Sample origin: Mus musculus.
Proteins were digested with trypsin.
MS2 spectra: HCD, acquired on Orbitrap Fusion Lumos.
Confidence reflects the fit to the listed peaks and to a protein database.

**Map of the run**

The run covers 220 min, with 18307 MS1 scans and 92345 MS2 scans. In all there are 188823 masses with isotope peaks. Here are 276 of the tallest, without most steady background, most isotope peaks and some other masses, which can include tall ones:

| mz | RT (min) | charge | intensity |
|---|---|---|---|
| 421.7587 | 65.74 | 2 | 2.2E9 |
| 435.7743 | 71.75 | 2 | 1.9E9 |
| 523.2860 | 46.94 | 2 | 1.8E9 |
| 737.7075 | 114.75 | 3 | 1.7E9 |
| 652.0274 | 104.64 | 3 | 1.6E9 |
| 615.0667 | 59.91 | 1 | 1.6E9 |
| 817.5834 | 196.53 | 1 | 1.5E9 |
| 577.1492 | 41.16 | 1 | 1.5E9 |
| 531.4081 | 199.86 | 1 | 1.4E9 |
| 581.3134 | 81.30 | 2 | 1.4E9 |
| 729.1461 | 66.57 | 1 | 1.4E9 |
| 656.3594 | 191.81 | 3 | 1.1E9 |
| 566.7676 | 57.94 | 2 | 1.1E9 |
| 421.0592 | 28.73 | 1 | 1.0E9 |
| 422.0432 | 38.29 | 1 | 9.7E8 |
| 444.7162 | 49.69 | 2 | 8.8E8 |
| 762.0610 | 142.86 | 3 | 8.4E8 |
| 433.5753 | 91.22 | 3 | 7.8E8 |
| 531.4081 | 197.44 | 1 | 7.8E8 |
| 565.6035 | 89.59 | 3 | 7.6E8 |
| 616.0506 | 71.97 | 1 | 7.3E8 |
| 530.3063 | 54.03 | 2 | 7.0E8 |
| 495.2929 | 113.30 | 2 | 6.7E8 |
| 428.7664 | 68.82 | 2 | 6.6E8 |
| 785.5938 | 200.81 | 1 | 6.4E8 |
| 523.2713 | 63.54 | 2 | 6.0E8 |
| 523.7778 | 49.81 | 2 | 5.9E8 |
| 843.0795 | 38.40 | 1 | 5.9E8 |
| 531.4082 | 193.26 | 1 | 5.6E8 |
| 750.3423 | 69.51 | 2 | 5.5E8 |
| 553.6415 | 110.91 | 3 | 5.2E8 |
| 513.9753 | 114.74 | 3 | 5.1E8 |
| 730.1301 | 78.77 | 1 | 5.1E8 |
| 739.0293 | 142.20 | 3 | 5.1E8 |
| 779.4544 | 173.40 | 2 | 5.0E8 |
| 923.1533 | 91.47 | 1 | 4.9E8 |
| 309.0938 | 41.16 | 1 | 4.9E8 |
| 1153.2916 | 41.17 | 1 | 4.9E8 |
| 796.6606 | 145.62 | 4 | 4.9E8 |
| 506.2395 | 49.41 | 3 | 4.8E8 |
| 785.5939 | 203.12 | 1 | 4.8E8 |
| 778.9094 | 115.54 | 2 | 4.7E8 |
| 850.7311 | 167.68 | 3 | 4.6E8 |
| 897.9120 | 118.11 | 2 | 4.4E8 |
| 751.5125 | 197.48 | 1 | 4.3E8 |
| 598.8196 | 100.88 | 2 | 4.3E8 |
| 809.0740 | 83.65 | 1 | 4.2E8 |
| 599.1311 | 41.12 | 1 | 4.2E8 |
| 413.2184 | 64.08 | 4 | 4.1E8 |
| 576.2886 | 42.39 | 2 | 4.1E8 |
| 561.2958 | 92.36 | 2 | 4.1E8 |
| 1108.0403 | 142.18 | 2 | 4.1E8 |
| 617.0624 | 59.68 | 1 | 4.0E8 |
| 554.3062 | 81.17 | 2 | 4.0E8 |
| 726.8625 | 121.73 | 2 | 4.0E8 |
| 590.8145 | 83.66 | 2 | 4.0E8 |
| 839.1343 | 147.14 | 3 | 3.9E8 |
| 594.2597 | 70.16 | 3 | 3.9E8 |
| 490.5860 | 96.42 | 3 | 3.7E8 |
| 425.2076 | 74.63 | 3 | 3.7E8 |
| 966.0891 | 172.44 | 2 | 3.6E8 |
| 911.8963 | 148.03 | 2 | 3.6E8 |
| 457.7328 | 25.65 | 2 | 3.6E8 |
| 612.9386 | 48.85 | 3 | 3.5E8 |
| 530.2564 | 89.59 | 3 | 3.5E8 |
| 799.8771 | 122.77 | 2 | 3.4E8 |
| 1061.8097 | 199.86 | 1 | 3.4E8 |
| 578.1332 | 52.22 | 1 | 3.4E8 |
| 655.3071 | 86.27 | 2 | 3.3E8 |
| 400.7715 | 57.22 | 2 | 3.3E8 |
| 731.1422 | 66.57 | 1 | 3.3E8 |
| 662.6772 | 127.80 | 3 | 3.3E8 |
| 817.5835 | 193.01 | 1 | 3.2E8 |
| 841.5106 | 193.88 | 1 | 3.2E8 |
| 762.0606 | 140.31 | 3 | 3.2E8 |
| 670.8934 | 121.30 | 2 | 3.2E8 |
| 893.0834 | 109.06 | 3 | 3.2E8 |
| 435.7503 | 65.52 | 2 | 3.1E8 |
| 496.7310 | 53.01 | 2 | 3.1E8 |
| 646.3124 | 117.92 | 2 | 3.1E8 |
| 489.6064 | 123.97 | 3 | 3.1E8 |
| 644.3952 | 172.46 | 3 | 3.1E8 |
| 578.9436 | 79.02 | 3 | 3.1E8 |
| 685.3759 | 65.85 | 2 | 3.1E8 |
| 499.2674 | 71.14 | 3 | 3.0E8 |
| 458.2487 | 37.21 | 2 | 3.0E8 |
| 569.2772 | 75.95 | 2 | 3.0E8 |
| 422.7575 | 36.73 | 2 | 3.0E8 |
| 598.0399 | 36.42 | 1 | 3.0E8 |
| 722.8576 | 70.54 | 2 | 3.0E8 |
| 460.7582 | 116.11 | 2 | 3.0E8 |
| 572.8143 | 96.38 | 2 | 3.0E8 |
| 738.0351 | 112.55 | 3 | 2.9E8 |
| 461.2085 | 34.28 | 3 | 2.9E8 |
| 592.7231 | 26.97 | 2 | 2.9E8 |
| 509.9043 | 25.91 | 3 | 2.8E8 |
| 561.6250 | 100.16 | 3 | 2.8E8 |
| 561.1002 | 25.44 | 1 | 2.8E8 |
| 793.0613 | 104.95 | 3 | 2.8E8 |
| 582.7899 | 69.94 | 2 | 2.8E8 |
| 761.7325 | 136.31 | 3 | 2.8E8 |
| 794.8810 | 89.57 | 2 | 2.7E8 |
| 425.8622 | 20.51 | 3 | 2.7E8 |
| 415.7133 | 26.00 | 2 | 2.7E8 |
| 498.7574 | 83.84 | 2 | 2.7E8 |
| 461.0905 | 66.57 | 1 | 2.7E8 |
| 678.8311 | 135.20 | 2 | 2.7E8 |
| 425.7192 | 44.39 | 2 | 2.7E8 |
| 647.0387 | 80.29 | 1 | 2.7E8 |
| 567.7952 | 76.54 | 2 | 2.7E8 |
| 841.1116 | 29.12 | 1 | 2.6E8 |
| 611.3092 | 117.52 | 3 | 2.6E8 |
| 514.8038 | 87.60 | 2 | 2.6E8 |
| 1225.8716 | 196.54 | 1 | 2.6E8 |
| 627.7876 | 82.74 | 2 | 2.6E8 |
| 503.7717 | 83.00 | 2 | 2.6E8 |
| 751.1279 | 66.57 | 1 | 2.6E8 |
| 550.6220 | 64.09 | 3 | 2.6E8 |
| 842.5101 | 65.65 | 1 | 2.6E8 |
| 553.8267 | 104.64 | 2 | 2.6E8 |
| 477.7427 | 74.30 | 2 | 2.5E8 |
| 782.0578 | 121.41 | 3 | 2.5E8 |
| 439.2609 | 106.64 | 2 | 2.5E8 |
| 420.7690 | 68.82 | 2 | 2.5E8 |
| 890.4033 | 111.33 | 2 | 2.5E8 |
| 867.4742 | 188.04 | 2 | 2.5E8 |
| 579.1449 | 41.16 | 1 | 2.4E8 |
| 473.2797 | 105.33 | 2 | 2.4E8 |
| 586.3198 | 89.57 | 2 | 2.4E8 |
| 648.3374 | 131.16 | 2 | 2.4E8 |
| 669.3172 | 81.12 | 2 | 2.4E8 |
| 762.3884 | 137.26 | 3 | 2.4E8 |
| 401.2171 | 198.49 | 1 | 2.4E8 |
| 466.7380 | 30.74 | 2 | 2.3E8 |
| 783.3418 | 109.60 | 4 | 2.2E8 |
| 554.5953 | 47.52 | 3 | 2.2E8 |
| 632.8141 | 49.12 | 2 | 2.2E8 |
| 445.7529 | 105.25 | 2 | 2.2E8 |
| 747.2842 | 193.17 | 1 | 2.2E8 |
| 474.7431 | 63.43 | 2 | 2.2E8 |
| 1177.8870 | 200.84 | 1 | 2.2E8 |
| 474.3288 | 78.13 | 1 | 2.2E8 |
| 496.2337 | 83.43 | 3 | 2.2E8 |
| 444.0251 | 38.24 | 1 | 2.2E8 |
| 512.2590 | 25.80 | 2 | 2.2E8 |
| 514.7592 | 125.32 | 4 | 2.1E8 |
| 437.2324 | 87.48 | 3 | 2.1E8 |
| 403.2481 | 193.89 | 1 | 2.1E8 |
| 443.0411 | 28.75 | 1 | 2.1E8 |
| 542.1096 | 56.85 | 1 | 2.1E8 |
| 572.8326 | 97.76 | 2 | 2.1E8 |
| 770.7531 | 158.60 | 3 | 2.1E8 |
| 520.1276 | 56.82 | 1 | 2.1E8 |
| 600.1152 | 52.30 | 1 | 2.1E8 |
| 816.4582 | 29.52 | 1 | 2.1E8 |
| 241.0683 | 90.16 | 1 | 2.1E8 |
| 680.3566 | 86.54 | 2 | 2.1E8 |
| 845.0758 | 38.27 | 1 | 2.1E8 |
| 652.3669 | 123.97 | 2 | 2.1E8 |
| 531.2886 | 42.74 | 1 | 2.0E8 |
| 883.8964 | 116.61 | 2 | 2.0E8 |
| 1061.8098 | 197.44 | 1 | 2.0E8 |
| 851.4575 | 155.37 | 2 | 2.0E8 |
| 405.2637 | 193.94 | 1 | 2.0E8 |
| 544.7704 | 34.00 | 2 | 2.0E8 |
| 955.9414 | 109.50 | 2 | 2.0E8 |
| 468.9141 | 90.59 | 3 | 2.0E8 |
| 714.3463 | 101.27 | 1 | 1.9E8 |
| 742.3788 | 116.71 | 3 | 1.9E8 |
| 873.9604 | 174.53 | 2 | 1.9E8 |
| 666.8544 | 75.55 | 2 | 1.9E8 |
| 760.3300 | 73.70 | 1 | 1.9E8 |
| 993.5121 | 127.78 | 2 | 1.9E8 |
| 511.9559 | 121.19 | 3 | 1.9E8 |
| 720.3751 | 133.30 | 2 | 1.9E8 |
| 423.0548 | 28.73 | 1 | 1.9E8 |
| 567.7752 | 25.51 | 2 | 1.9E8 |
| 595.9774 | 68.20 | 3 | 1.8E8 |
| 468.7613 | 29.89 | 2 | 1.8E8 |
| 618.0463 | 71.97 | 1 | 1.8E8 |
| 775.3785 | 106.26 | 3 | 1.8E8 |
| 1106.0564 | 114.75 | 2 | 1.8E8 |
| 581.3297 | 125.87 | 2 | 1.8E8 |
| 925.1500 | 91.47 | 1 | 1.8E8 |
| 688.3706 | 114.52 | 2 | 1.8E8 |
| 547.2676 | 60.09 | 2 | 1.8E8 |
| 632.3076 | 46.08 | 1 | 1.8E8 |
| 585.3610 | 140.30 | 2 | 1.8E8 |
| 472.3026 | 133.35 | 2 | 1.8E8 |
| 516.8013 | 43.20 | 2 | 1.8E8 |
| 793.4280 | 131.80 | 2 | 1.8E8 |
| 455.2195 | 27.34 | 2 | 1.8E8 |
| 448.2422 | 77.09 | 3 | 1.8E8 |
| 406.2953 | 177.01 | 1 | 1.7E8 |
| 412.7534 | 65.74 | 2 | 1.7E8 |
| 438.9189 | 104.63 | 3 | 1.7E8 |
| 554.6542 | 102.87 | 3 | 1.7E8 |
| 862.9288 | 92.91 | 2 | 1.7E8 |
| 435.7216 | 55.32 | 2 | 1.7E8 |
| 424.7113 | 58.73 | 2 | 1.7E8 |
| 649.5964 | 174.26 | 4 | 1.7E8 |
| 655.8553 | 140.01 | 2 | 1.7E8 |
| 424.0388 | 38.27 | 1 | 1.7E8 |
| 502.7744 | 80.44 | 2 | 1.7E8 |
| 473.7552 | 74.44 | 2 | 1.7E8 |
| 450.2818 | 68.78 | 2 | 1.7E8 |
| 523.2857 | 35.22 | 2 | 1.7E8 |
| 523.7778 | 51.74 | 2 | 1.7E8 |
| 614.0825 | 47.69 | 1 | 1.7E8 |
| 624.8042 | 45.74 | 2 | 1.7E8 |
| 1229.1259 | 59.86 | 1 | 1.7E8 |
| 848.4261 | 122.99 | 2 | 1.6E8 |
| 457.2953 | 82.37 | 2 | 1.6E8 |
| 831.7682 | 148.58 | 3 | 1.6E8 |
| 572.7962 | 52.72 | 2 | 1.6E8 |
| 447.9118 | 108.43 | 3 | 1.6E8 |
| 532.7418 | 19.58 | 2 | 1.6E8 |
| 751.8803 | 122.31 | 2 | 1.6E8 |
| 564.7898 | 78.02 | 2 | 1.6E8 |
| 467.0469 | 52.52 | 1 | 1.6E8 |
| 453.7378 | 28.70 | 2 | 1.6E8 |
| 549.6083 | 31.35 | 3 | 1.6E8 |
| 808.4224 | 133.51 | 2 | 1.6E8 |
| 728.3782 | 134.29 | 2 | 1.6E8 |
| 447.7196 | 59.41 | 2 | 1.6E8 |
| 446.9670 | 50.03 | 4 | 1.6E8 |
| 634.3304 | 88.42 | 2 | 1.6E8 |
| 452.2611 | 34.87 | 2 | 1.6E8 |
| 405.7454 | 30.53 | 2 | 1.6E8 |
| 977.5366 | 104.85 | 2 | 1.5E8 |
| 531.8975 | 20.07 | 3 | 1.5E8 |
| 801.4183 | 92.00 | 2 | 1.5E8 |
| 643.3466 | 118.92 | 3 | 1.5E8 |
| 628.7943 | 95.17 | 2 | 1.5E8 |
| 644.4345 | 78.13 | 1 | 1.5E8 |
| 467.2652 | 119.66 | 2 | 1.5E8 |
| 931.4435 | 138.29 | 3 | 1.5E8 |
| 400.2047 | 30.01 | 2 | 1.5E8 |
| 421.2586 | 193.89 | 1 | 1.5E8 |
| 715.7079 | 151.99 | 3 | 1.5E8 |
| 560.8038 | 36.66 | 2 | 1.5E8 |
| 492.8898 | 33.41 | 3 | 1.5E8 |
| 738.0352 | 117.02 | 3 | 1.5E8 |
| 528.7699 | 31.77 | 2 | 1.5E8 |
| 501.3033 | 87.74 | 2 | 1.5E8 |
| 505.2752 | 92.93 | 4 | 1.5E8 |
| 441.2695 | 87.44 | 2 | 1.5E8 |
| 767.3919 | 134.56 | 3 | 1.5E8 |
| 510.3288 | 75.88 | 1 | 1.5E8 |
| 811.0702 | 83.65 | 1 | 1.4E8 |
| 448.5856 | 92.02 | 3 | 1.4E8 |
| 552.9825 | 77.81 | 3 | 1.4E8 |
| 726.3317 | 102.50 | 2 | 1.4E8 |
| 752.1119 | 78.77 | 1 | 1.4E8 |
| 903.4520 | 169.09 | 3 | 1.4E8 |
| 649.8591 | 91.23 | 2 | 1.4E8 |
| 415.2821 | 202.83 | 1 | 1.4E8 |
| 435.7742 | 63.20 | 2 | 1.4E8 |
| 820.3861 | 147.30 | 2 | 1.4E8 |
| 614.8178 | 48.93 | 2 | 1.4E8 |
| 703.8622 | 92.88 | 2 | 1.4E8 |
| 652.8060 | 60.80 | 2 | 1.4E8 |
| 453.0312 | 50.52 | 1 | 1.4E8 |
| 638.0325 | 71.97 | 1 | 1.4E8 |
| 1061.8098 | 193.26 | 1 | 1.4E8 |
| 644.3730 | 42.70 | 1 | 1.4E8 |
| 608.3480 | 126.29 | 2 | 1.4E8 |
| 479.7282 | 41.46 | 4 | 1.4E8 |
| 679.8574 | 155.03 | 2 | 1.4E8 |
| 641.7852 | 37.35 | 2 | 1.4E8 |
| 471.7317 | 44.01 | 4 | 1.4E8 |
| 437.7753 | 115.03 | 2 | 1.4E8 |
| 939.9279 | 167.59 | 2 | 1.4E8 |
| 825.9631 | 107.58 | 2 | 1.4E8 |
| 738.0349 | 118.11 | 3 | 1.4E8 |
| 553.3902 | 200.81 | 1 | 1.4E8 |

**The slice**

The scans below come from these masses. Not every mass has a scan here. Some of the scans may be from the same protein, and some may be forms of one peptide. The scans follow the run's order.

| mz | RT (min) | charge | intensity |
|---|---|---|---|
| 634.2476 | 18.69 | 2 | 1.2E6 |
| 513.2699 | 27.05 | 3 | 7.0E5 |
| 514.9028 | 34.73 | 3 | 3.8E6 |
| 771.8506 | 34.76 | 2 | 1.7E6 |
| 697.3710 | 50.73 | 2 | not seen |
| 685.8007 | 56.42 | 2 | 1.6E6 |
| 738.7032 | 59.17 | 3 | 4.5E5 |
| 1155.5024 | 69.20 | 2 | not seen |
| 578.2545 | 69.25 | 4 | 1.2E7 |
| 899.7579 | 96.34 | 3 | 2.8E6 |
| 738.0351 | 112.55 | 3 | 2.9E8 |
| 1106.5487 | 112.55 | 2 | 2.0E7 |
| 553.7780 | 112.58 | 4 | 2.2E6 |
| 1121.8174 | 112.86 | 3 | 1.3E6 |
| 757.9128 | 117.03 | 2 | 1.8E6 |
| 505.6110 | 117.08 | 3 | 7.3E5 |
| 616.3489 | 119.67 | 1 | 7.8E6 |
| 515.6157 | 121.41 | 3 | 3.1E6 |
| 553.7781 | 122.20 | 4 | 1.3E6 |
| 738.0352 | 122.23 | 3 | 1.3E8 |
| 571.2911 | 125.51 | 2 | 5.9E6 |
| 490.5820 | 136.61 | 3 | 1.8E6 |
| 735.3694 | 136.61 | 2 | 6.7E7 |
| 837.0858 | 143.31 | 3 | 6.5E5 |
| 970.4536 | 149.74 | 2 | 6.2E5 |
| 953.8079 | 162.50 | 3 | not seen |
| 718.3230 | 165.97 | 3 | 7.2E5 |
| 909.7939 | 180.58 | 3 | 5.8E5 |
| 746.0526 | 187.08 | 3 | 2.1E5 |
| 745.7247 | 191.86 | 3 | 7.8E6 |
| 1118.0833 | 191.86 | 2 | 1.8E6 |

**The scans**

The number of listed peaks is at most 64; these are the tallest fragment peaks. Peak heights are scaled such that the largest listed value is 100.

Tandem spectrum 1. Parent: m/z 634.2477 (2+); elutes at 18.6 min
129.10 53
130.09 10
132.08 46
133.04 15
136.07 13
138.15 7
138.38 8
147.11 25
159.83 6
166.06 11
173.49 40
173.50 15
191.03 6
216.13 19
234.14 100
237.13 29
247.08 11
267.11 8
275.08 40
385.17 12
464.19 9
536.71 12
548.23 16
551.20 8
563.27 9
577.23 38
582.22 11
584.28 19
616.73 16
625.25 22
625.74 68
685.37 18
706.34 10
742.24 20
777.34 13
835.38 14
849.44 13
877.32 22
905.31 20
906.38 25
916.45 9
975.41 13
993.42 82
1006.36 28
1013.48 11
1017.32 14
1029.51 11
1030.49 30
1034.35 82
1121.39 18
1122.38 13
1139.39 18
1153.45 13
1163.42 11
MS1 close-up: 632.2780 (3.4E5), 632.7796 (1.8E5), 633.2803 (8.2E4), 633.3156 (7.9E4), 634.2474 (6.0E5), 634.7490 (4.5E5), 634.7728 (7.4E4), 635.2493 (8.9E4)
Rank 1: NC[+57.0215]SETQYESK plus a sodium ion in place of a proton (+21.982 Da), site not determined - 90%
Assigned peaks: 147.11: y1, 234.14: y2, 385.17: y3, 548.23: y4, 777.34: y6, 906.38: y7, 993.42: y8, 1153.45: y9, 577.23: y9 2+, 275.08: b2, 1034.35: b8, 1121.39: b9, 129.10: y1-H2O, 130.09: y1-NH3, 216.13: y2-H2O, 975.41: y8-H2O, 1017.32: b8-NH3, 247.08: a2, 625.25: prec-H2O 2+, 625.74: prec-NH3 2+, 133.04: C(cam) immonium, 136.07: Y immonium

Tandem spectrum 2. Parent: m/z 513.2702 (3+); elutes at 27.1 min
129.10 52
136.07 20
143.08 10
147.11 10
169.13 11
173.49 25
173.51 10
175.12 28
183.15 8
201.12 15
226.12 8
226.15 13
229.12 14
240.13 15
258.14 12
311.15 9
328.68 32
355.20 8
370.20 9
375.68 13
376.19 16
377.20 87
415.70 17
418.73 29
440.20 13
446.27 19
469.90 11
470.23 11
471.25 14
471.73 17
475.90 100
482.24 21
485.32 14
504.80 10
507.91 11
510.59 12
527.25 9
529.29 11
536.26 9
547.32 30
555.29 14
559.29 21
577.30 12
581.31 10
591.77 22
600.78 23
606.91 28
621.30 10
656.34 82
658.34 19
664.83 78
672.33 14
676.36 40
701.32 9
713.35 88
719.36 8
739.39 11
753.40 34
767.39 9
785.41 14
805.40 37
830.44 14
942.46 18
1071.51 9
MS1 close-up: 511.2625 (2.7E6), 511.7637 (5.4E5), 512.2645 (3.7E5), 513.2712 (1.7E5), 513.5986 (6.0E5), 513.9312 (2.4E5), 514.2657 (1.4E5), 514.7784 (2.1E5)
Rank 1: VEEKEGIPPQQQR - 99%
Assigned peaks: 175.12: y1, 559.29: y4, 656.34: y5, 328.68: y5 2+, 753.40: y6, 377.20: y6 2+, 229.12: b2, 672.33: b6, 785.41: b7, 767.39: b7-H2O, 201.12: a2, 482.24: int PQQQ

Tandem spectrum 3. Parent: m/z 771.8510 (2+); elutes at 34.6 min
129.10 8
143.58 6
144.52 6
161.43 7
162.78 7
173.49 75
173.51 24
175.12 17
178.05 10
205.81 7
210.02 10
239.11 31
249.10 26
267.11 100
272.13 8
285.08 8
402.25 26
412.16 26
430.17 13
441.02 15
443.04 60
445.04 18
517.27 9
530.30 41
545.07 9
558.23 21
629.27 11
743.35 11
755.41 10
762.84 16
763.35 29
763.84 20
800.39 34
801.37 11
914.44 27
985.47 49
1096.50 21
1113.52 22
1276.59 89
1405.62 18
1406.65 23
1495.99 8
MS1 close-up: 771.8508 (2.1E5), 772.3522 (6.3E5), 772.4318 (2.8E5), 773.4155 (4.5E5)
Rank 1: HEYQANGPEDLNR - 99%
Assigned peaks: 175.12: y1, 402.25: y3, 517.27: y4, 800.39: y7, 914.44: y8, 985.47: y9, 1113.52: y10, 1276.59: y11, 1405.62: y12, 267.11: b2, 430.17: b3, 558.23: b4, 629.27: b5, 272.13: y2-NH3, 1096.50: y10-NH3, 249.10: b2-H2O, 412.16: b3-H2O, 239.11: a2, 762.84: prec-H2O 2+, 763.35: prec-NH3 2+

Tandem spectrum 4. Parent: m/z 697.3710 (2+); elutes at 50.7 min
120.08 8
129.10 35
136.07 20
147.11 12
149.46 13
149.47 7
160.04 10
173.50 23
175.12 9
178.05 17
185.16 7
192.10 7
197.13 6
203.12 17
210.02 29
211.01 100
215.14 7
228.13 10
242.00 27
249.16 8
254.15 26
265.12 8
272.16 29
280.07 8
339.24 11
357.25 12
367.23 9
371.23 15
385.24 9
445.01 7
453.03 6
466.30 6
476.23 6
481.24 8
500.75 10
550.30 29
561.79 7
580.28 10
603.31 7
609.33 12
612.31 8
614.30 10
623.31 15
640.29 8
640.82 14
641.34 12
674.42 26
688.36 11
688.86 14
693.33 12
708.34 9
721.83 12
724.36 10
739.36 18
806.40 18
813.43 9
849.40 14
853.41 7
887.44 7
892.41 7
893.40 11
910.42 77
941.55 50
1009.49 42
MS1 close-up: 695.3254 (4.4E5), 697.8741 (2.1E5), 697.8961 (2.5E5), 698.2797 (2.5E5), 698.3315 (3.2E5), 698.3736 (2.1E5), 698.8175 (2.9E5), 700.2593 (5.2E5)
Rank 1: IGTLVGEDKYGNK - 99%
Assigned peaks: 147.11: y1, 481.24: y4, 609.33: y5, 724.36: y6, 853.41: y7, 910.42: y8, 1009.49: y9, 561.79: y10 2+, 612.31: y11 2+, 640.82: y12 2+, 272.16: b3, 385.24: b4, 129.10: y1-H2O, 892.41: y8-H2O, 893.40: y8-NH3, 603.31: y11-H2O 2+, 254.15: b3-H2O, 367.23: b4-H2O, 466.30: b5-H2O, 357.25: a4, 688.36: prec-H2O 2+, 688.86: prec-NH3 2+, 371.23: int GTLV, 136.07: Y immonium

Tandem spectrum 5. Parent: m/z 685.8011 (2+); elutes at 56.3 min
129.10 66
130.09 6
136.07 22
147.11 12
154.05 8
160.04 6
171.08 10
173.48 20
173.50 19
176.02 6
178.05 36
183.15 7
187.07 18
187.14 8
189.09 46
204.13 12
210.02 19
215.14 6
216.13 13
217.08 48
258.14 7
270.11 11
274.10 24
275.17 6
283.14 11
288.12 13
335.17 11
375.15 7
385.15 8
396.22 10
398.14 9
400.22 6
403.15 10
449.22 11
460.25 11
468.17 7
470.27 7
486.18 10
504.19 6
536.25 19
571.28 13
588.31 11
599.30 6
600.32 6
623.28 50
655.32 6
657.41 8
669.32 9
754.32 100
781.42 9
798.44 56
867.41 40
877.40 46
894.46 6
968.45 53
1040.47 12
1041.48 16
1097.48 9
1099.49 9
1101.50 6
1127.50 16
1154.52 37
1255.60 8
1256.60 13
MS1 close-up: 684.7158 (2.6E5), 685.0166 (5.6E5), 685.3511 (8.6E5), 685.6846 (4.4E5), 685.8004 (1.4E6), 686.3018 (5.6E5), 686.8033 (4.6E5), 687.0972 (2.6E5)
Rank 1: SEGETIMSSNMGK - 99%
Assigned peaks: 147.11: y1, 204.13: y2, 335.17: y3, 449.22: y4, 536.25: y5, 623.28: y6, 754.32: y7, 867.41: y8, 968.45: y9, 1097.48: y10, 1154.52: y11, 217.08: b2, 274.10: b3, 403.15: b4, 504.19: b5, 129.10: y1-H2O, 130.09: y1-NH3, 486.18: b5-H2O, 189.09: a2, 375.15: a4, 187.07: int EG, 187.14: int TI-CO, 215.14: int TI, 270.11: int GET-H2O, 288.12: int GET
Probably mixed in: VRVDEYDYSKPIQGQQK (3+, m/z 685.02): 275.17: y2, 460.25: y4, 470.27: b4, 588.31: y5, 798.44: y7, 877.40: b7, 1040.47: b8, 1127.50: b9, 1255.60: b10

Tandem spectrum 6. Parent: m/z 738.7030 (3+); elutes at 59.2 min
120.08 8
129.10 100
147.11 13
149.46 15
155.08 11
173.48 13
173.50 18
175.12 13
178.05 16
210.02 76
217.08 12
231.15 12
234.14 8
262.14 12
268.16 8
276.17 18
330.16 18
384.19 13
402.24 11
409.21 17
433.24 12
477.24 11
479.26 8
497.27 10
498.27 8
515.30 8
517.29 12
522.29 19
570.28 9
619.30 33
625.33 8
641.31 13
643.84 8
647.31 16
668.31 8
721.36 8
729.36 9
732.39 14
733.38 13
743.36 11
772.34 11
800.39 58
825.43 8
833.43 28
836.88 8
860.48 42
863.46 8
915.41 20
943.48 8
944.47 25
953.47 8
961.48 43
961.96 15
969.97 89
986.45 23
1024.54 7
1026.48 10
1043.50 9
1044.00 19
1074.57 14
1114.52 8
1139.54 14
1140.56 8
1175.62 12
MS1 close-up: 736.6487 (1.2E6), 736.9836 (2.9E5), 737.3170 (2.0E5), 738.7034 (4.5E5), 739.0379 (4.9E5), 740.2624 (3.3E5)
Compared with scan 3, the neutral mass is about 671.40 Da heavier. The peaks in common include that scan's y1, y3 and y7.
Rank 1: KFPGIKHEYQAN[+0.9840]GPEDLNR - 99%
Assigned peaks: 175.12: y1, 402.24: y3, 743.36: y6, 800.39: y7, 915.41: y8, 986.45: y9, 1114.52: y10, 772.34: y13 2+, 969.97: y17 2+, 1043.50: y18 2+, 276.17: b2, 268.16: int PGI, 120.08: F immonium, 1044.00: y18 2+ isotope

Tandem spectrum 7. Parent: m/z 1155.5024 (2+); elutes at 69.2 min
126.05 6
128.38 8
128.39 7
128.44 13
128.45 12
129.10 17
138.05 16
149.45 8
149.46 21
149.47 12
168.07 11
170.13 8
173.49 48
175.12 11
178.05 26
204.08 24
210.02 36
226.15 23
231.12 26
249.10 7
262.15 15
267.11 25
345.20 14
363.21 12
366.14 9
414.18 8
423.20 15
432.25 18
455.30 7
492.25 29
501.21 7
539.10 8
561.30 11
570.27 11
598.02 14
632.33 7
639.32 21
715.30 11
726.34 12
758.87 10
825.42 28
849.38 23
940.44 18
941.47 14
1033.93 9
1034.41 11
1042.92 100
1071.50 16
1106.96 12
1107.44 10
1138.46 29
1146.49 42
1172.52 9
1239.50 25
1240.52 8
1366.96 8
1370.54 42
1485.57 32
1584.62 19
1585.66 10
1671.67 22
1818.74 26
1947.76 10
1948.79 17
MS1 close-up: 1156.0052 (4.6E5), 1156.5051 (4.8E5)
Rank 1: PKHEFSVDMTC[+57.0215]EGC[+57.0215]AEAVSR - 99%
Assigned peaks: 175.12: y1, 262.15: y2, 432.25: y4, 561.30: y5, 632.33: y6, 849.38: y8, 1138.46: y10, 1239.50: y11, 1370.54: y12, 1485.57: y13, 1584.62: y14, 1671.67: y15, 1818.74: y16, 1947.76: y17, 1042.92: y18 2+, 1106.96: y19 2+, 226.15: b2, 363.21: b3, 492.25: b4, 639.32: b5, 726.34: b6, 825.42: b7, 940.44: b8, 1071.50: b9, 1172.52: b10, 1033.93: y18-H2O 2+, 1034.41: y18-NH3 2+, 345.20: b3-H2O, 1146.49: prec-H2O 2+, 249.10: int HE-H2O, 267.11: int HE, 501.21: int HEFS

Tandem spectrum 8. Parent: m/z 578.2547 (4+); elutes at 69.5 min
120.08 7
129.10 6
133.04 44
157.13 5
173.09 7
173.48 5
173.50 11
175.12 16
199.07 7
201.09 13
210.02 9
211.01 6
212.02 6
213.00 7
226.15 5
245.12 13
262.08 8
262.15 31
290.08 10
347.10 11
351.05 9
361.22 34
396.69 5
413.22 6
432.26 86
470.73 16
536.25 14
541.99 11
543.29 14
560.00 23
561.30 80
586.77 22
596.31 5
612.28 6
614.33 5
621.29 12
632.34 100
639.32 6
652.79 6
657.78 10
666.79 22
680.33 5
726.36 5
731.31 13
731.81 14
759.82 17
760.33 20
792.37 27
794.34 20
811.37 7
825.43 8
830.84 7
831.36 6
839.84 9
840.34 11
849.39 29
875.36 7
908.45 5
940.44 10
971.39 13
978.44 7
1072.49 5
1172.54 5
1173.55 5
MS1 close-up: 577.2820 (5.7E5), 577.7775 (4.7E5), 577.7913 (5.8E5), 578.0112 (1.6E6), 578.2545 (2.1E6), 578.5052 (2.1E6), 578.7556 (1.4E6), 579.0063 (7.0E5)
Same neutral mass as scan 7, in a different charge state and at about the same time. The peaks in common include that scan's b7, b10, y1, y2, y4, y5, y6 and y8.
Rank 1: PKHEFSVDMTC[+57.0215]EGC[+57.0215]AEAVSR - 99%
Assigned peaks: 175.12: y1, 262.15: y2, 361.22: y3, 432.26: y4, 561.30: y5, 632.34: y6, 792.37: y7, 396.69: y7 2+, 849.39: y8, 978.44: y9, 226.15: b2, 639.32: b5, 726.36: b6, 825.43: b7, 413.22: b7 2+, 470.73: b8 2+, 536.25: b9 2+, 1172.54: b10, 586.77: b10 2+, 666.79: b11 2+, 731.31: b12 2+, 759.82: b13 2+, 839.84: b14 2+, 875.36: b15 2+, 245.12: y2-NH3, 543.29: y5-H2O, 614.33: y6-H2O, 657.78: b11-H2O 2+, 830.84: b14-H2O 2+, 173.09: int AE-CO, 201.09: int AE, 262.08: int TC[+57.0215], 290.08: int C[+57.0215]E, 347.10: int C[+57.0215]EG, 120.08: F immonium, 133.04: C(cam) immonium, 731.81: b12 2+ isotope, 760.33: b13 2+ isotope, 840.34: b14 2+ isotope, 1173.55: b10 isotope

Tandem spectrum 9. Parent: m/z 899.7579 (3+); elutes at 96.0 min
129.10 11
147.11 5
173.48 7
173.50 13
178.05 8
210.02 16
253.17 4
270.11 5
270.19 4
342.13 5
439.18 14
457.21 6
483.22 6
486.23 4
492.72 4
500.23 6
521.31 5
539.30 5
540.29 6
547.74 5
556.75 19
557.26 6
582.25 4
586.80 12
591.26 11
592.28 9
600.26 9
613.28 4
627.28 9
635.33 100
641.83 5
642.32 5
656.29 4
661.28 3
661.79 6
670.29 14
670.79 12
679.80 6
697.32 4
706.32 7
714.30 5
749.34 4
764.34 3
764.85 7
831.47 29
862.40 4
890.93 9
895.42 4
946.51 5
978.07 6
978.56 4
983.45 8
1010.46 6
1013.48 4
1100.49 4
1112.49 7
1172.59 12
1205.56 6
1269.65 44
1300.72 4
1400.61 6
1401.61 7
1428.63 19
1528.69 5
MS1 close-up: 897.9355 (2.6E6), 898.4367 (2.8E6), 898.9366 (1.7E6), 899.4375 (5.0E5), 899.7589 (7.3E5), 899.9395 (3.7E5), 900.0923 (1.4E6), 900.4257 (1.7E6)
Rank 1: AGDGRPC[+57.0215]PTAESASAPPEDPNVNFLK - 90%
Assigned peaks: 147.11: y1, 521.31: y4, 831.47: y7, 946.51: y8, 1172.59: y10, 586.80: y10 2+, 1269.65: y11, 635.33: y11 2+, 457.21: b5, 714.30: b7, 983.45: b10, 1112.49: b11, 556.75: b11 2+, 600.26: b12 2+, 1428.63: b15, 129.10: y1-H2O, 483.22: b10-H2O 2+, 547.74: b11-H2O 2+, 591.26: b12-H2O 2+, 670.29: b14-H2O 2+, 670.79: b14-NH3 2+, 342.13: int PED, 439.18: int PPED, 557.26: int PTAESA

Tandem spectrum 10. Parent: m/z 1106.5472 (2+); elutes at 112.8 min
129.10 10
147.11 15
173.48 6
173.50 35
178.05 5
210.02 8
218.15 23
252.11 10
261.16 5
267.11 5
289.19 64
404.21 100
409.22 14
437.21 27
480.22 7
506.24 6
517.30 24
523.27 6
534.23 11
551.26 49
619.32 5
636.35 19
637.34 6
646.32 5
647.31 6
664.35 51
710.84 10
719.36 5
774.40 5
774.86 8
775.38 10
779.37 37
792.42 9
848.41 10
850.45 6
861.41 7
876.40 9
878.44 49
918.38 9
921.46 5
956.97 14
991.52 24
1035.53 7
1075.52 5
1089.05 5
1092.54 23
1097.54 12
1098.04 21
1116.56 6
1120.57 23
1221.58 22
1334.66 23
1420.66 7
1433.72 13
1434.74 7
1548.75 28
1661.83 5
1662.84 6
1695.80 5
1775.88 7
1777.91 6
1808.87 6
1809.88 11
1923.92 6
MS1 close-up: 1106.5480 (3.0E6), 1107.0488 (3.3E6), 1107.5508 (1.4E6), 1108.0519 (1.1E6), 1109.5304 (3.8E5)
Rank 1: LGEHNIDVLEGNEQFIN[+0.9840]AAK - 99%
Assigned peaks: 147.11: y1, 218.15: y2, 289.19: y3, 404.21: y4, 517.30: y5, 792.42: y7, 921.46: y8, 1092.54: y10, 1221.58: y11, 1334.66: y12, 1433.72: y13, 1661.83: y15, 1775.88: y16, 956.97: y17 2+, 437.21: b4, 551.26: b5, 664.35: b6, 779.37: b7, 878.44: b8, 991.52: b9, 1120.57: b10, 646.32: b12 2+, 1420.66: b13, 710.84: b13 2+, 1548.75: b14, 774.86: b14 2+, 1695.80: b15, 848.41: b15 2+, 1808.87: b16, 1923.92: b17, 129.10: y1-H2O, 775.38: y7-NH3, 1075.52: y10-NH3, 534.23: b5-NH3, 647.31: b6-NH3, 861.41: b8-NH3, 409.22: a4, 523.27: a5, 636.35: a6, 850.45: a8, 1097.54: prec-H2O 2+, 1098.04: prec-NH3 2+, 252.11: int HN, 261.16: int FI, 480.22: int HNID, 1662.84: y15 isotope, 1809.88: b16 isotope

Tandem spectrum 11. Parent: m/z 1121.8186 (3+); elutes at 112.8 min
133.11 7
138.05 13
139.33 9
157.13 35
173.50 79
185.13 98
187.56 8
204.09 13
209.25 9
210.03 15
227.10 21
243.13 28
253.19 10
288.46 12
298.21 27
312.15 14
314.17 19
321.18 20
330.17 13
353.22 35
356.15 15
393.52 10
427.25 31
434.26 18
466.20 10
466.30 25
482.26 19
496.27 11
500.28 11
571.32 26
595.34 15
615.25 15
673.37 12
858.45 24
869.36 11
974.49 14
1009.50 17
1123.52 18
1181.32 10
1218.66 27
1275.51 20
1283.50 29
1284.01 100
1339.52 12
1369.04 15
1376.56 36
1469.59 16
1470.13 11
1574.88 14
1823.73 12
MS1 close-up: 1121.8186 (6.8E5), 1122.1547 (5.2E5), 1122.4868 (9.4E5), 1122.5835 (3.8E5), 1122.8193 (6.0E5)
Rank 1: IALESVGQPEEQMESGNC[+57.0215]SGGDDDWTHLSSK - 90%
Assigned peaks: 321.18: y3, 434.26: y4, 571.32: y5, 858.45: y7, 1283.50: y23 2+, 185.13: b2, 298.21: b3, 427.25: b4, 496.27: b5-H2O, 595.34: b6-H2O, 157.13: a2, 312.15: int LES-H2O, 314.17: int ALE, 330.17: int LES, 356.15: int PEE, 615.25: int PEEQM

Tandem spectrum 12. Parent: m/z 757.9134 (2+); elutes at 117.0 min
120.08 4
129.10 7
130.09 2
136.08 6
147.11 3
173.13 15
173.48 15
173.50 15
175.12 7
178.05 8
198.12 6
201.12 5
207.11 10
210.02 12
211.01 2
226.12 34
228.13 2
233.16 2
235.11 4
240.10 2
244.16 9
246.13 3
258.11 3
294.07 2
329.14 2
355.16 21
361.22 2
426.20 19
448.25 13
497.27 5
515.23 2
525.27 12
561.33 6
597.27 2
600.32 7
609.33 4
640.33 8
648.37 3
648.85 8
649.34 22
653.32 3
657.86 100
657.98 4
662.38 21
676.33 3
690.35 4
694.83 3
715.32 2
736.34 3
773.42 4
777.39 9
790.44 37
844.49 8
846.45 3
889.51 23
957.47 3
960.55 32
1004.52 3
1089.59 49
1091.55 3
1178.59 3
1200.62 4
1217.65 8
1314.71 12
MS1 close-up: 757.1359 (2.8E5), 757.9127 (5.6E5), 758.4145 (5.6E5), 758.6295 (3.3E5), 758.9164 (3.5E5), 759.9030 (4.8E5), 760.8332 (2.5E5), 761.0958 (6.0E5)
Rank 1: SIPQEAVQTLSSVR - 99%
Assigned peaks: 175.12: y1, 361.22: y3, 448.25: y4, 662.38: y6, 790.44: y7, 889.51: y8, 960.55: y9, 1089.59: y10, 1217.65: y11, 609.33: y11 2+, 1314.71: y12, 657.86: y12 2+, 201.12: b2, 773.42: y7-NH3, 1200.62: y11-NH3, 600.32: y11-H2O 2+, 648.85: y12-H2O 2+, 649.34: y12-NH3 2+, 173.13: a2, 198.12: int PQ-CO, 226.12: int PQ, 228.13: int VQ, 240.10: int QE-H2O, 258.11: int QE, 355.16: int PQE, 426.20: int PQEA, 525.27: int PQEAV, 653.32: int PQEAVQ
Probably mixed in: SFTSSC[+57.0215]PVSAFVPK (2+, m/z 757.37): 147.11: y1, 235.11: b2, 244.16: y2, 648.37: y6, 844.49: y8, 1091.55: y10, 1178.59: y11

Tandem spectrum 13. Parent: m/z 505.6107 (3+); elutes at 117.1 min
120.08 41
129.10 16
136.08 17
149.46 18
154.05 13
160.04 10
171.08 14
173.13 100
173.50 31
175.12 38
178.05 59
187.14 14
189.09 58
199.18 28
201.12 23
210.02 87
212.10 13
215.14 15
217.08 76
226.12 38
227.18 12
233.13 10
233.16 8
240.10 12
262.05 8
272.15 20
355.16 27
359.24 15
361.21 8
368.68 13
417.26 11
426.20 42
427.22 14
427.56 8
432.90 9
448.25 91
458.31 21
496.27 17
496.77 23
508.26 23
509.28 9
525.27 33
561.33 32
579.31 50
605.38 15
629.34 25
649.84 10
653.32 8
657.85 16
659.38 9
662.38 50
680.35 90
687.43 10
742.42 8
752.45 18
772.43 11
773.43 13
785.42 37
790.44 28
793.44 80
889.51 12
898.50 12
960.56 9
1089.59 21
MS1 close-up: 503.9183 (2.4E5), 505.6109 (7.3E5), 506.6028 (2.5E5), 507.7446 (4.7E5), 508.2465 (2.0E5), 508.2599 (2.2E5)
Same neutral mass as scan 12, in a different charge state and at about the same time. The peaks in common include scan 12's y1, y4, y6, y7, y8, y9, y10 and y12 2+.
Rank 1: SIPQEAVQTLSSVR - 99%
Assigned peaks: 175.12: y1, 448.25: y4, 561.33: y5, 662.38: y6, 790.44: y7, 889.51: y8, 960.56: y9, 1089.59: y10, 657.85: y12 2+, 201.12: b2, 772.43: y7-H2O, 173.13: a2, 355.16: int PQE, 426.20: int PQEA, 525.27: int PQEAV, 653.32: int PQEAVQ

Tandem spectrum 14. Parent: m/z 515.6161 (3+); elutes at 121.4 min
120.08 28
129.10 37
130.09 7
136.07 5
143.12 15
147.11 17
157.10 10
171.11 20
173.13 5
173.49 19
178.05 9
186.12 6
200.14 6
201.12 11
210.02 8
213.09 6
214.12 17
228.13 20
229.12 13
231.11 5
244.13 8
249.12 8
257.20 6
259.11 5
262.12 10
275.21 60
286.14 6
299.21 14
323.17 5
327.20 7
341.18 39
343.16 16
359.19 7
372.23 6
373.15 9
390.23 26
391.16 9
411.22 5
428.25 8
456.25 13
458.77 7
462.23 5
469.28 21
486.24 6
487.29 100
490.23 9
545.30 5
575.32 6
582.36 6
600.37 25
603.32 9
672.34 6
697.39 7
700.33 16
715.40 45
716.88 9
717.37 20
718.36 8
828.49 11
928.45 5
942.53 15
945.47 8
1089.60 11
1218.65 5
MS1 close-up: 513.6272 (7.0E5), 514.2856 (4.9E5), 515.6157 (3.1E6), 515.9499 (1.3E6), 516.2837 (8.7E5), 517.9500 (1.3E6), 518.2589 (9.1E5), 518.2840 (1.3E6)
Rank 1: LGGVEFNIDLPN[+0.9840]KK - 98%
Assigned peaks: 147.11: y1, 275.21: y2, 390.23: y3, 487.29: y4, 600.37: y5, 715.40: y6, 828.49: y7, 942.53: y8, 1089.60: y9, 545.30: y9 2+, 1218.65: y10, 171.11: b2, 228.13: b3, 327.20: b4, 456.25: b5, 603.32: b6, 945.47: b9, 129.10: y1-H2O, 130.09: y1-NH3, 257.20: y2-H2O, 372.23: y3-H2O, 469.28: y4-H2O, 697.39: y6-H2O, 700.33: b7-NH3, 928.45: b9-NH3, 143.12: a2, 200.14: a3, 299.21: a4, 428.25: a5, 575.32: a6, 157.10: int GV, 201.12: int VE-CO, 213.09: int PN[+0.9840], 214.12: int GGV, 229.12: int VE, 244.13: int N[+0.9840]K, 262.12: int FN, 286.14: int GVE, 341.18: int PN[+0.9840]K, 343.16: int NID, 373.15: int EFN-H2O, 391.16: int EFN, 490.23: int VEFN, 120.08: F immonium

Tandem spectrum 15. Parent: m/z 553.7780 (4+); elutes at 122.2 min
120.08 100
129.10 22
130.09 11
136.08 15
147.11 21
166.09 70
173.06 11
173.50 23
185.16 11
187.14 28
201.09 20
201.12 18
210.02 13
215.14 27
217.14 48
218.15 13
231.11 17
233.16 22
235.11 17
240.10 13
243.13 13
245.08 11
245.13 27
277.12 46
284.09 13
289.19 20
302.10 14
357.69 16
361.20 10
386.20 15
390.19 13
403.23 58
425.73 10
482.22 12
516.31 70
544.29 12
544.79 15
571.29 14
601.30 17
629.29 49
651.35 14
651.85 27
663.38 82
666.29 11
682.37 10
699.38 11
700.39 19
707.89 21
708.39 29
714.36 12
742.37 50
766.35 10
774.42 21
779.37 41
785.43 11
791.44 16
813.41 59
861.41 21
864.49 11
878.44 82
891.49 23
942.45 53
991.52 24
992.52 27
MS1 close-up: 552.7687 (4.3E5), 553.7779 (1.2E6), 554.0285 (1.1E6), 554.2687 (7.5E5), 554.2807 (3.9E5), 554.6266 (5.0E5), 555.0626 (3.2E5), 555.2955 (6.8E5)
The same neutral mass as scan 10, at another charge, but 9 min later. A modification may sit on another residue here, which would move the fragments between the two sites. Shared peaks include that scan's b7, b8, b9, y1, y2 and y3.
Rank 1: LGEHNIDVLEGN[+0.9840]EQFINAAK - 90%
Assigned peaks: 147.11: y1, 218.15: y2, 289.19: y3, 403.23: y4, 516.31: y5, 663.38: y6, 791.44: y7, 779.37: b7, 390.19: b7 2+, 878.44: b8, 991.52: b9, 129.10: y1-H2O, 130.09: y1-NH3, 201.12: y2-NH3, 386.20: y4-NH3, 774.42: y7-NH3, 861.41: b8-NH3, 766.35: b14-H2O 2+, 284.09: int EGN[+0.9840]-H2O, 302.10: int EGN[+0.9840], 120.08: F immonium, 992.52: b9 isotope

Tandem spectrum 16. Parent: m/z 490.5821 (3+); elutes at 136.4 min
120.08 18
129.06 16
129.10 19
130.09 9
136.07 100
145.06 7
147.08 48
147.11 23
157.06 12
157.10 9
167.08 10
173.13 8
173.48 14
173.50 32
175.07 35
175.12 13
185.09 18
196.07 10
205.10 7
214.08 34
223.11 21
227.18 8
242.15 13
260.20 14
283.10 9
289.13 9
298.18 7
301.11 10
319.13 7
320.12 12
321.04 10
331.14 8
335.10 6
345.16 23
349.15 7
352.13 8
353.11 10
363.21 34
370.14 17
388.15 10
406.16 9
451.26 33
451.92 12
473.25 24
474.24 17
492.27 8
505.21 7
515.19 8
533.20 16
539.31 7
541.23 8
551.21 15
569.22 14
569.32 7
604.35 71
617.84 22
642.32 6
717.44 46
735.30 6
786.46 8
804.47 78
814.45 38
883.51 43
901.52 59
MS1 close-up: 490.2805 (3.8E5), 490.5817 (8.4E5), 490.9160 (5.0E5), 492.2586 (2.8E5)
Rank 1: SSGSSYPSLLQCLK - 99%
Assigned peaks: 147.11: y1, 260.20: y2, 363.21: y3, 604.35: y5, 717.44: y6, 804.47: y7, 901.52: y8, 451.26: y8 2+, 175.07: b2, 319.13: b4, 406.16: b5, 569.22: b6, 129.10: y1-H2O, 130.09: y1-NH3, 473.25: y4-H2O, 474.24: y4-NH3, 786.46: y7-H2O, 883.51: y8-H2O, 157.06: b2-H2O, 214.08: b3-H2O, 301.11: b4-H2O, 388.15: b5-H2O, 551.21: b6-H2O, 735.30: b8-H2O, 147.08: a2, 541.23: a6, 145.06: int SG, 157.10: int PS-CO, 167.08: int PS-H2O, 185.09: int PS, 227.18: int LL, 242.15: int LQ, 298.18: int PSL, 345.16: int LQC, 136.07: Y immonium

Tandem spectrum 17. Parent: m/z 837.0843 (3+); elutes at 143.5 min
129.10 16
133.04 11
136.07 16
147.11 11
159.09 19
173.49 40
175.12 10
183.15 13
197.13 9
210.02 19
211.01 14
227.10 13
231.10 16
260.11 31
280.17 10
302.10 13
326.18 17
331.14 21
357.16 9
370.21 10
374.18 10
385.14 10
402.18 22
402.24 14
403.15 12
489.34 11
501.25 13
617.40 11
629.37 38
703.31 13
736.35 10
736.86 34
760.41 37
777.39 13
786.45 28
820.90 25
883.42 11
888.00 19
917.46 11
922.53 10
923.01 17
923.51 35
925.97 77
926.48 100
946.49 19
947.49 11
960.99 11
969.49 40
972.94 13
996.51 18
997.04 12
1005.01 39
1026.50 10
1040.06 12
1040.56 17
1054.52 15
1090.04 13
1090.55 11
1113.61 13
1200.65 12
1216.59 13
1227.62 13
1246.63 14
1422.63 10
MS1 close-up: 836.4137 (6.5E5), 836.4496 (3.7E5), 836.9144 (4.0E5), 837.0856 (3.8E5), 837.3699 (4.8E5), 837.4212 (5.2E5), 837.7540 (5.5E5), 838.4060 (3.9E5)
Rank 1: AGMAAVASPISNC[+57.0215]DLESFAQTLKK - 99%
Assigned peaks: 147.11: y1, 489.34: y4, 617.40: y5, 922.53: y8, 777.39: y13 2+, 820.90: y14 2+, 925.97: y16 2+, 969.49: y17 2+, 1005.01: y18 2+, 1090.04: y20 2+, 260.11: b3, 331.14: b4, 402.18: b5, 501.25: b6, 129.10: y1-H2O, 917.46: y16-NH3 2+, 960.99: y17-NH3 2+, 374.18: a5, 133.04: C(cam) immonium, 926.48: y16 2+ isotope

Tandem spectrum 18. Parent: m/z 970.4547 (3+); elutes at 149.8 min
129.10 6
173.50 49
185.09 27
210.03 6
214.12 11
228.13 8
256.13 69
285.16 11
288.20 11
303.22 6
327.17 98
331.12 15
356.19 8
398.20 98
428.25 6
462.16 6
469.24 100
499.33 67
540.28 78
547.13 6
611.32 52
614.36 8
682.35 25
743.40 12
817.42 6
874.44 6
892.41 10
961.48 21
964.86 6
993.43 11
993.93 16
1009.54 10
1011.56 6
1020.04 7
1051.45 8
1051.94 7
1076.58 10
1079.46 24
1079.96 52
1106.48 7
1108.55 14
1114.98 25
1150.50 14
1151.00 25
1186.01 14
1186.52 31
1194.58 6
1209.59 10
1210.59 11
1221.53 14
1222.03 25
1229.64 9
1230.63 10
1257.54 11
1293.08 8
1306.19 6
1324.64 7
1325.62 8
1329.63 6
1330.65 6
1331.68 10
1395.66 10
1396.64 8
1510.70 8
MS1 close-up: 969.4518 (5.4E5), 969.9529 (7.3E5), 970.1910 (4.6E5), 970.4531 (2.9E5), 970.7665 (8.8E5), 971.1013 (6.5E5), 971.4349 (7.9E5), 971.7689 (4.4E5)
Rank 1: NLAGVPGGEKC[+57.0215]NSNNDYEDPEFQLLK via the M+1 peak - 60%
Assigned peaks: 1396.64: y11, 1510.70: y12, 993.43: y16 2+, 1150.50: y19 2+, 228.13: b2, 356.19: b4, 129.10: y1-H2O, 993.93: y16 2+ isotope, 1151.00: y19 2+ isotope

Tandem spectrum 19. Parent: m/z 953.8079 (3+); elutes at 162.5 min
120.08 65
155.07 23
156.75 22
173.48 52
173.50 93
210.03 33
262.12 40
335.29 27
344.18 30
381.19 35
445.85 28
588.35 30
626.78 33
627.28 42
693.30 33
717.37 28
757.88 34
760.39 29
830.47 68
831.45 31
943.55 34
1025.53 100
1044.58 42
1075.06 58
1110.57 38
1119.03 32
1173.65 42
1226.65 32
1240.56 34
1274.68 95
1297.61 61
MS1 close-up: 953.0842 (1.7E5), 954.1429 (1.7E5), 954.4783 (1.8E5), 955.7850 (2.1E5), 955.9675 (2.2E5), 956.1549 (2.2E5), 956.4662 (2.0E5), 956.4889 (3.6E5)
Rank 1: FGGFGSSAVSGGSTAAMITETIIETDKPK - 90%
Assigned peaks: 588.35: y5, 717.37: y6, 830.47: y7, 943.55: y8, 1044.58: y9, 1173.65: y10, 1274.68: y11, 1025.53: y20 2+, 1075.06: y21 2+, 1110.57: y22 2+, 262.12: b3, 693.30: b8-H2O, 120.08: F immonium

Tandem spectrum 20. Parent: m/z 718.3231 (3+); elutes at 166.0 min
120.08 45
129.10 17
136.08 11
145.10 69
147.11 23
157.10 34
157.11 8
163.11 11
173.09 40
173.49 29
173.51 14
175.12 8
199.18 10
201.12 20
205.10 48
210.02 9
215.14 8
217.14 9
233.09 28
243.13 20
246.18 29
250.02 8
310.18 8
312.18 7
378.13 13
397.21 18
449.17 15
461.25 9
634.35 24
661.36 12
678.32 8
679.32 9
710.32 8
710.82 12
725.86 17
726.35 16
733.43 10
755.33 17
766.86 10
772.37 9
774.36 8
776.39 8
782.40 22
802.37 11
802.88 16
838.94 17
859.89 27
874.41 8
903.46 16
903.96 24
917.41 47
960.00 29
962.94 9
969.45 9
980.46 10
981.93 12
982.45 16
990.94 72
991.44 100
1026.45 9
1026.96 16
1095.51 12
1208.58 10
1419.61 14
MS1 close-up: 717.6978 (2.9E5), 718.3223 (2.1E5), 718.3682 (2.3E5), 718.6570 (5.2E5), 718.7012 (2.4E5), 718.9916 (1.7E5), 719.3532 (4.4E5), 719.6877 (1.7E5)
Rank 1: TAFDDAIAELDTLNEDSYK with a sodium ion in place of a proton (+21.982 Da) (unlocalised) - 90%
Assigned peaks: 147.11: y1, 310.18: y2, 397.21: y3, 755.33: y6, 969.45: y8, 1419.61: y12, 710.32: y12 2+, 766.86: y13 2+, 802.37: y14 2+, 859.89: y15 2+, 917.41: y16 2+, 990.94: y17 2+, 1026.45: y18 2+, 173.09: b2, 129.10: y1-H2O, 981.93: y17-H2O 2+, 145.10: a2, 378.13: int FDD, 449.17: int AFDD, 120.08: F immonium, 136.08: Y immonium, 710.82: y12 2+ isotope, 991.44: y17 2+ isotope, 1026.96: y18 2+ isotope

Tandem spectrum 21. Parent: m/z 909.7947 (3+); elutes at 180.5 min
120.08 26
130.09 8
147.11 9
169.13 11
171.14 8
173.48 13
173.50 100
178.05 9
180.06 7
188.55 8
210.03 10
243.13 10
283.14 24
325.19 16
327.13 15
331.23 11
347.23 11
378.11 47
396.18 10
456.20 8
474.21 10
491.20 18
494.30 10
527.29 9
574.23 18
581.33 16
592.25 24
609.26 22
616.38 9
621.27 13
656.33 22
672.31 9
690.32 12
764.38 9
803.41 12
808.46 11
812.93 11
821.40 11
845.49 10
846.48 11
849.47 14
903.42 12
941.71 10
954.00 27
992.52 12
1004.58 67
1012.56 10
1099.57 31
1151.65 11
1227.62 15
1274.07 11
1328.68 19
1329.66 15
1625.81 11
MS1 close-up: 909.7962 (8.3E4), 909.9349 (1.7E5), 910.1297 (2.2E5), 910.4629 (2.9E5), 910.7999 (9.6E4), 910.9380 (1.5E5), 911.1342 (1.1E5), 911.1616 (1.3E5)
Rank 1: SGSLEFSIPGQPNDFFPVQVSFISK - 90%
Assigned peaks: 147.11: y1, 347.23: y3, 494.30: y4, 581.33: y5, 808.46: y7, 1004.58: y9, 1151.65: y10, 812.93: y14 2+, 954.00: y17 2+, 821.40: b8, 130.09: y1-NH3, 283.14: int PGQ, 325.19: int PVQ, 609.26: int PGQPND, 621.27: int PNDFF, 120.08: F immonium

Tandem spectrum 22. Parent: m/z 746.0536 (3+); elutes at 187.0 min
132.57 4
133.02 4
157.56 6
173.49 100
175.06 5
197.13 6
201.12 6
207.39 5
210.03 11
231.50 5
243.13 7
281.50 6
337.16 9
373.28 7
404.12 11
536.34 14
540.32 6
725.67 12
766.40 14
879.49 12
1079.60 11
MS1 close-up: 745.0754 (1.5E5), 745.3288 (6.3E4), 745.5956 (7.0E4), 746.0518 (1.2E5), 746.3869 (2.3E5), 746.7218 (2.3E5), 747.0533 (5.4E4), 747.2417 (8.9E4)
Rank 1: ELEAVC[+57.0215]QDVLSLLDN[+0.9840]YLIK - 90%
Assigned peaks: 373.28: y3, 536.34: y4, 766.40: y6, 879.49: y7, 1079.60: y9, 243.13: b2, 404.12: int C[+57.0215]QD

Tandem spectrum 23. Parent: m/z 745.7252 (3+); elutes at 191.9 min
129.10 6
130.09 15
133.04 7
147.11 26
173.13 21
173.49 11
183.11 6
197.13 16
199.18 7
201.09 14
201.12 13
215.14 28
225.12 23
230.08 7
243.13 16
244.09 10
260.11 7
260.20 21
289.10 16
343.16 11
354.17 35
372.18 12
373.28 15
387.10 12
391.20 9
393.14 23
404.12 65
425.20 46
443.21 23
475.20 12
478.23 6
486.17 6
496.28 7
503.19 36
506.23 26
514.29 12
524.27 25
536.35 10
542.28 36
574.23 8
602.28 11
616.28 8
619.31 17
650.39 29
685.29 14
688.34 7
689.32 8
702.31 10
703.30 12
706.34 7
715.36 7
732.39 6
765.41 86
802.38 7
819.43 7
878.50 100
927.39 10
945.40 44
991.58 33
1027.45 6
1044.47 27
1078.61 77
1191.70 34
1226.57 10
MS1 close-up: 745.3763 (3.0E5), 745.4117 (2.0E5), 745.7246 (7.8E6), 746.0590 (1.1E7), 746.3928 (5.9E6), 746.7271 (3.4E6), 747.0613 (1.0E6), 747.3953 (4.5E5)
Against scan 22, the neutral mass is about 0.99 Da lighter. Recurring here: scan 22's b2, y3 and y4. Moved by the same mass: scan 22's y6 to 765.41, y7 to 878.50, y9 to 1078.61.
Rank 1: ELEAVC[+57.0215]QDVLSLLDNYLIK - 99%
Assigned peaks: 147.11: y1, 260.20: y2, 373.28: y3, 536.35: y4, 650.39: y5, 765.41: y6, 878.50: y7, 991.58: y8, 1078.61: y9, 1191.70: y10, 243.13: b2, 372.18: b3, 443.21: b4, 542.28: b5, 702.31: b6, 945.40: b8, 1044.47: b9, 129.10: y1-H2O, 130.09: y1-NH3, 225.12: b2-H2O, 354.17: b3-H2O, 425.20: b4-H2O, 524.27: b5-H2O, 927.39: b8-H2O, 1226.57: b11-H2O, 215.14: a2, 514.29: a5, 173.13: int LS-CO, 183.11: int LS-H2O, 201.09: int EA, 201.12: int LS, 230.08: int DN, 244.09: int QD, 260.11: int VC[+57.0215], 289.10: int C[+57.0215]Q, 343.16: int QDV, 391.20: int NYL, 393.14: int DNY, 404.12: int C[+57.0215]QD, 503.19: int VC[+57.0215]QD, 506.23: int LDNY, 133.04: C(cam) immonium

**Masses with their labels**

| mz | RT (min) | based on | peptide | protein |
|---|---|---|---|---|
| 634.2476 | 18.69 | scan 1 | NC[+57.0215]SETQYESK plus a sodium ion in place of a proton (+21.982 Da), site not determined | Ywhag |
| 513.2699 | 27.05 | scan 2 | VEEKEGIPPQQQR | Nedd8 |
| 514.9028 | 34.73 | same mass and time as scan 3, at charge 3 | HEYQANGPEDLNR | Dstn |
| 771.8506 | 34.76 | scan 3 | HEYQANGPEDLNR | Dstn |
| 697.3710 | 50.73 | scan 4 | IGTLVGEDKYGNK | Ndufa12 |
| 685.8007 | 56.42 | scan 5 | SEGETIMSSNMGK | Arcn1 |
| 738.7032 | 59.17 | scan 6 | KFPGIKHEYQAN[+0.9840]GPEDLNR | Dstn |
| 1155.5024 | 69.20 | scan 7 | PKHEFSVDMTC[+57.0215]EGC[+57.0215]AEAVSR | Atox1 |
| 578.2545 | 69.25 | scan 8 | PKHEFSVDMTC[+57.0215]EGC[+57.0215]AEAVSR | Atox1 |
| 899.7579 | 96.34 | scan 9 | AGDGRPC[+57.0215]PTAESASAPPEDPNVNFLK | Sqstm1 |
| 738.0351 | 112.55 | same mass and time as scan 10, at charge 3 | LGEHNIDVLEGNEQFIN[+0.9840]AAK | Trypsin (P00761) of Sus scrofa, a contaminant |
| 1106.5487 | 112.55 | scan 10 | LGEHNIDVLEGNEQFIN[+0.9840]AAK | Trypsin (P00761) of Sus scrofa, a contaminant |
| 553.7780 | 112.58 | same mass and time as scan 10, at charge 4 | LGEHNIDVLEGNEQFIN[+0.9840]AAK | Trypsin (P00761) of Sus scrofa, a contaminant |
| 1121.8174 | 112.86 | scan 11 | IALESVGQPEEQMESGNC[+57.0215]SGGDDDWTHLSSK | Sqstm1 |
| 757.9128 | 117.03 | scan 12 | SIPQEAVQTLSSVR | Ttc27 |
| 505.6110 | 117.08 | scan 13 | SIPQEAVQTLSSVR | Ttc27 |
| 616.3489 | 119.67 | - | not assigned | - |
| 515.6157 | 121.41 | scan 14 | LGGVEFNIDLPN[+0.9840]KK | Atox1 |
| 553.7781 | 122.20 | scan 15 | LGEHNIDVLEGN[+0.9840]EQFINAAK | Trypsin (P00761) of Sus scrofa, a contaminant |
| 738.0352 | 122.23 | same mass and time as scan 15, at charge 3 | LGEHNIDVLEGN[+0.9840]EQFINAAK | Trypsin (P00761) of Sus scrofa, a contaminant |
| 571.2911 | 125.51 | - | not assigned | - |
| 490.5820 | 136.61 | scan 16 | SSGSSYPSLLQCLK | Trypsin (P00761) of Sus scrofa, a contaminant |
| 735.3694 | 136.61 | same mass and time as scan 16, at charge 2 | SSGSSYPSLLQCLK | Trypsin (P00761) of Sus scrofa, a contaminant |
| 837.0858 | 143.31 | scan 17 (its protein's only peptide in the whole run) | AGMAAVASPISNC[+57.0215]DLESFAQTLKK | Slc27a4 (rests on one peptide) |
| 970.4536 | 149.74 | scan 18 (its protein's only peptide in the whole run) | NLAGVPGGEKC[+57.0215]NSNNDYEDPEFQLLK via the M+1 peak (uncertain) | Clnk, if the peptide is right (rests on one peptide) |
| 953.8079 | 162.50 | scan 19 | FGGFGSSAVSGGSTAAMITETIIETDKPK | Arcn1 |
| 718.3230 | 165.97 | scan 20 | TAFDDAIAELDTLNEDSYK + a sodium ion in place of a proton (+21.982 Da) (site open) | Ywhag |
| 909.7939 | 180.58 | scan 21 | SGSLEFSIPGQPNDFFPVQVSFISK | Arcn1 |
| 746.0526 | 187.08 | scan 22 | ELEAVC[+57.0215]QDVLSLLDN[+0.9840]YLIK | Ywhag |
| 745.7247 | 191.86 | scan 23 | ELEAVC[+57.0215]QDVLSLLDNYLIK | Ywhag |
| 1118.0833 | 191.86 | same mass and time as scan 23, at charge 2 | ELEAVC[+57.0215]QDVLSLLDNYLIK | Ywhag |

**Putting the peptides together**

- Scans 1, 20, 22 and 23: 3 peptides of 14-3-3 protein gamma (Ywhag, P61982). These scans cover residues 92-120 and 199-217 of its 247 residues.
- Scans 3 and 6: 2 peptides of Destrin (Dstn, Q9R0P5). These scans cover residues 127-145 of its 165 residues.
- Scans 5, 19 and 21: 3 peptides of Coatomer subunit delta (Arcn1, Q5XJY5). These scans cover residues 183-211, 244-256 and 451-475 of its 511 residues.
- Scans 7, 8 and 14: 2 peptides of Copper transport protein ATOX1 (Atox1, O08997). These scans cover residues 2-21 and 26-39 of its 68 residues.
- Scans 9 and 11: 2 peptides of Sequestosome-1 (Sqstm1, Q64337). These scans cover residues 213-238 and 316-346 of its 442 residues.
- Scans 10, 15 and 16: 2 peptides of Trypsin (P00761, Sus scrofa), a common contaminant. These scans cover residues 58-77 and 134-147 of its 231 residues.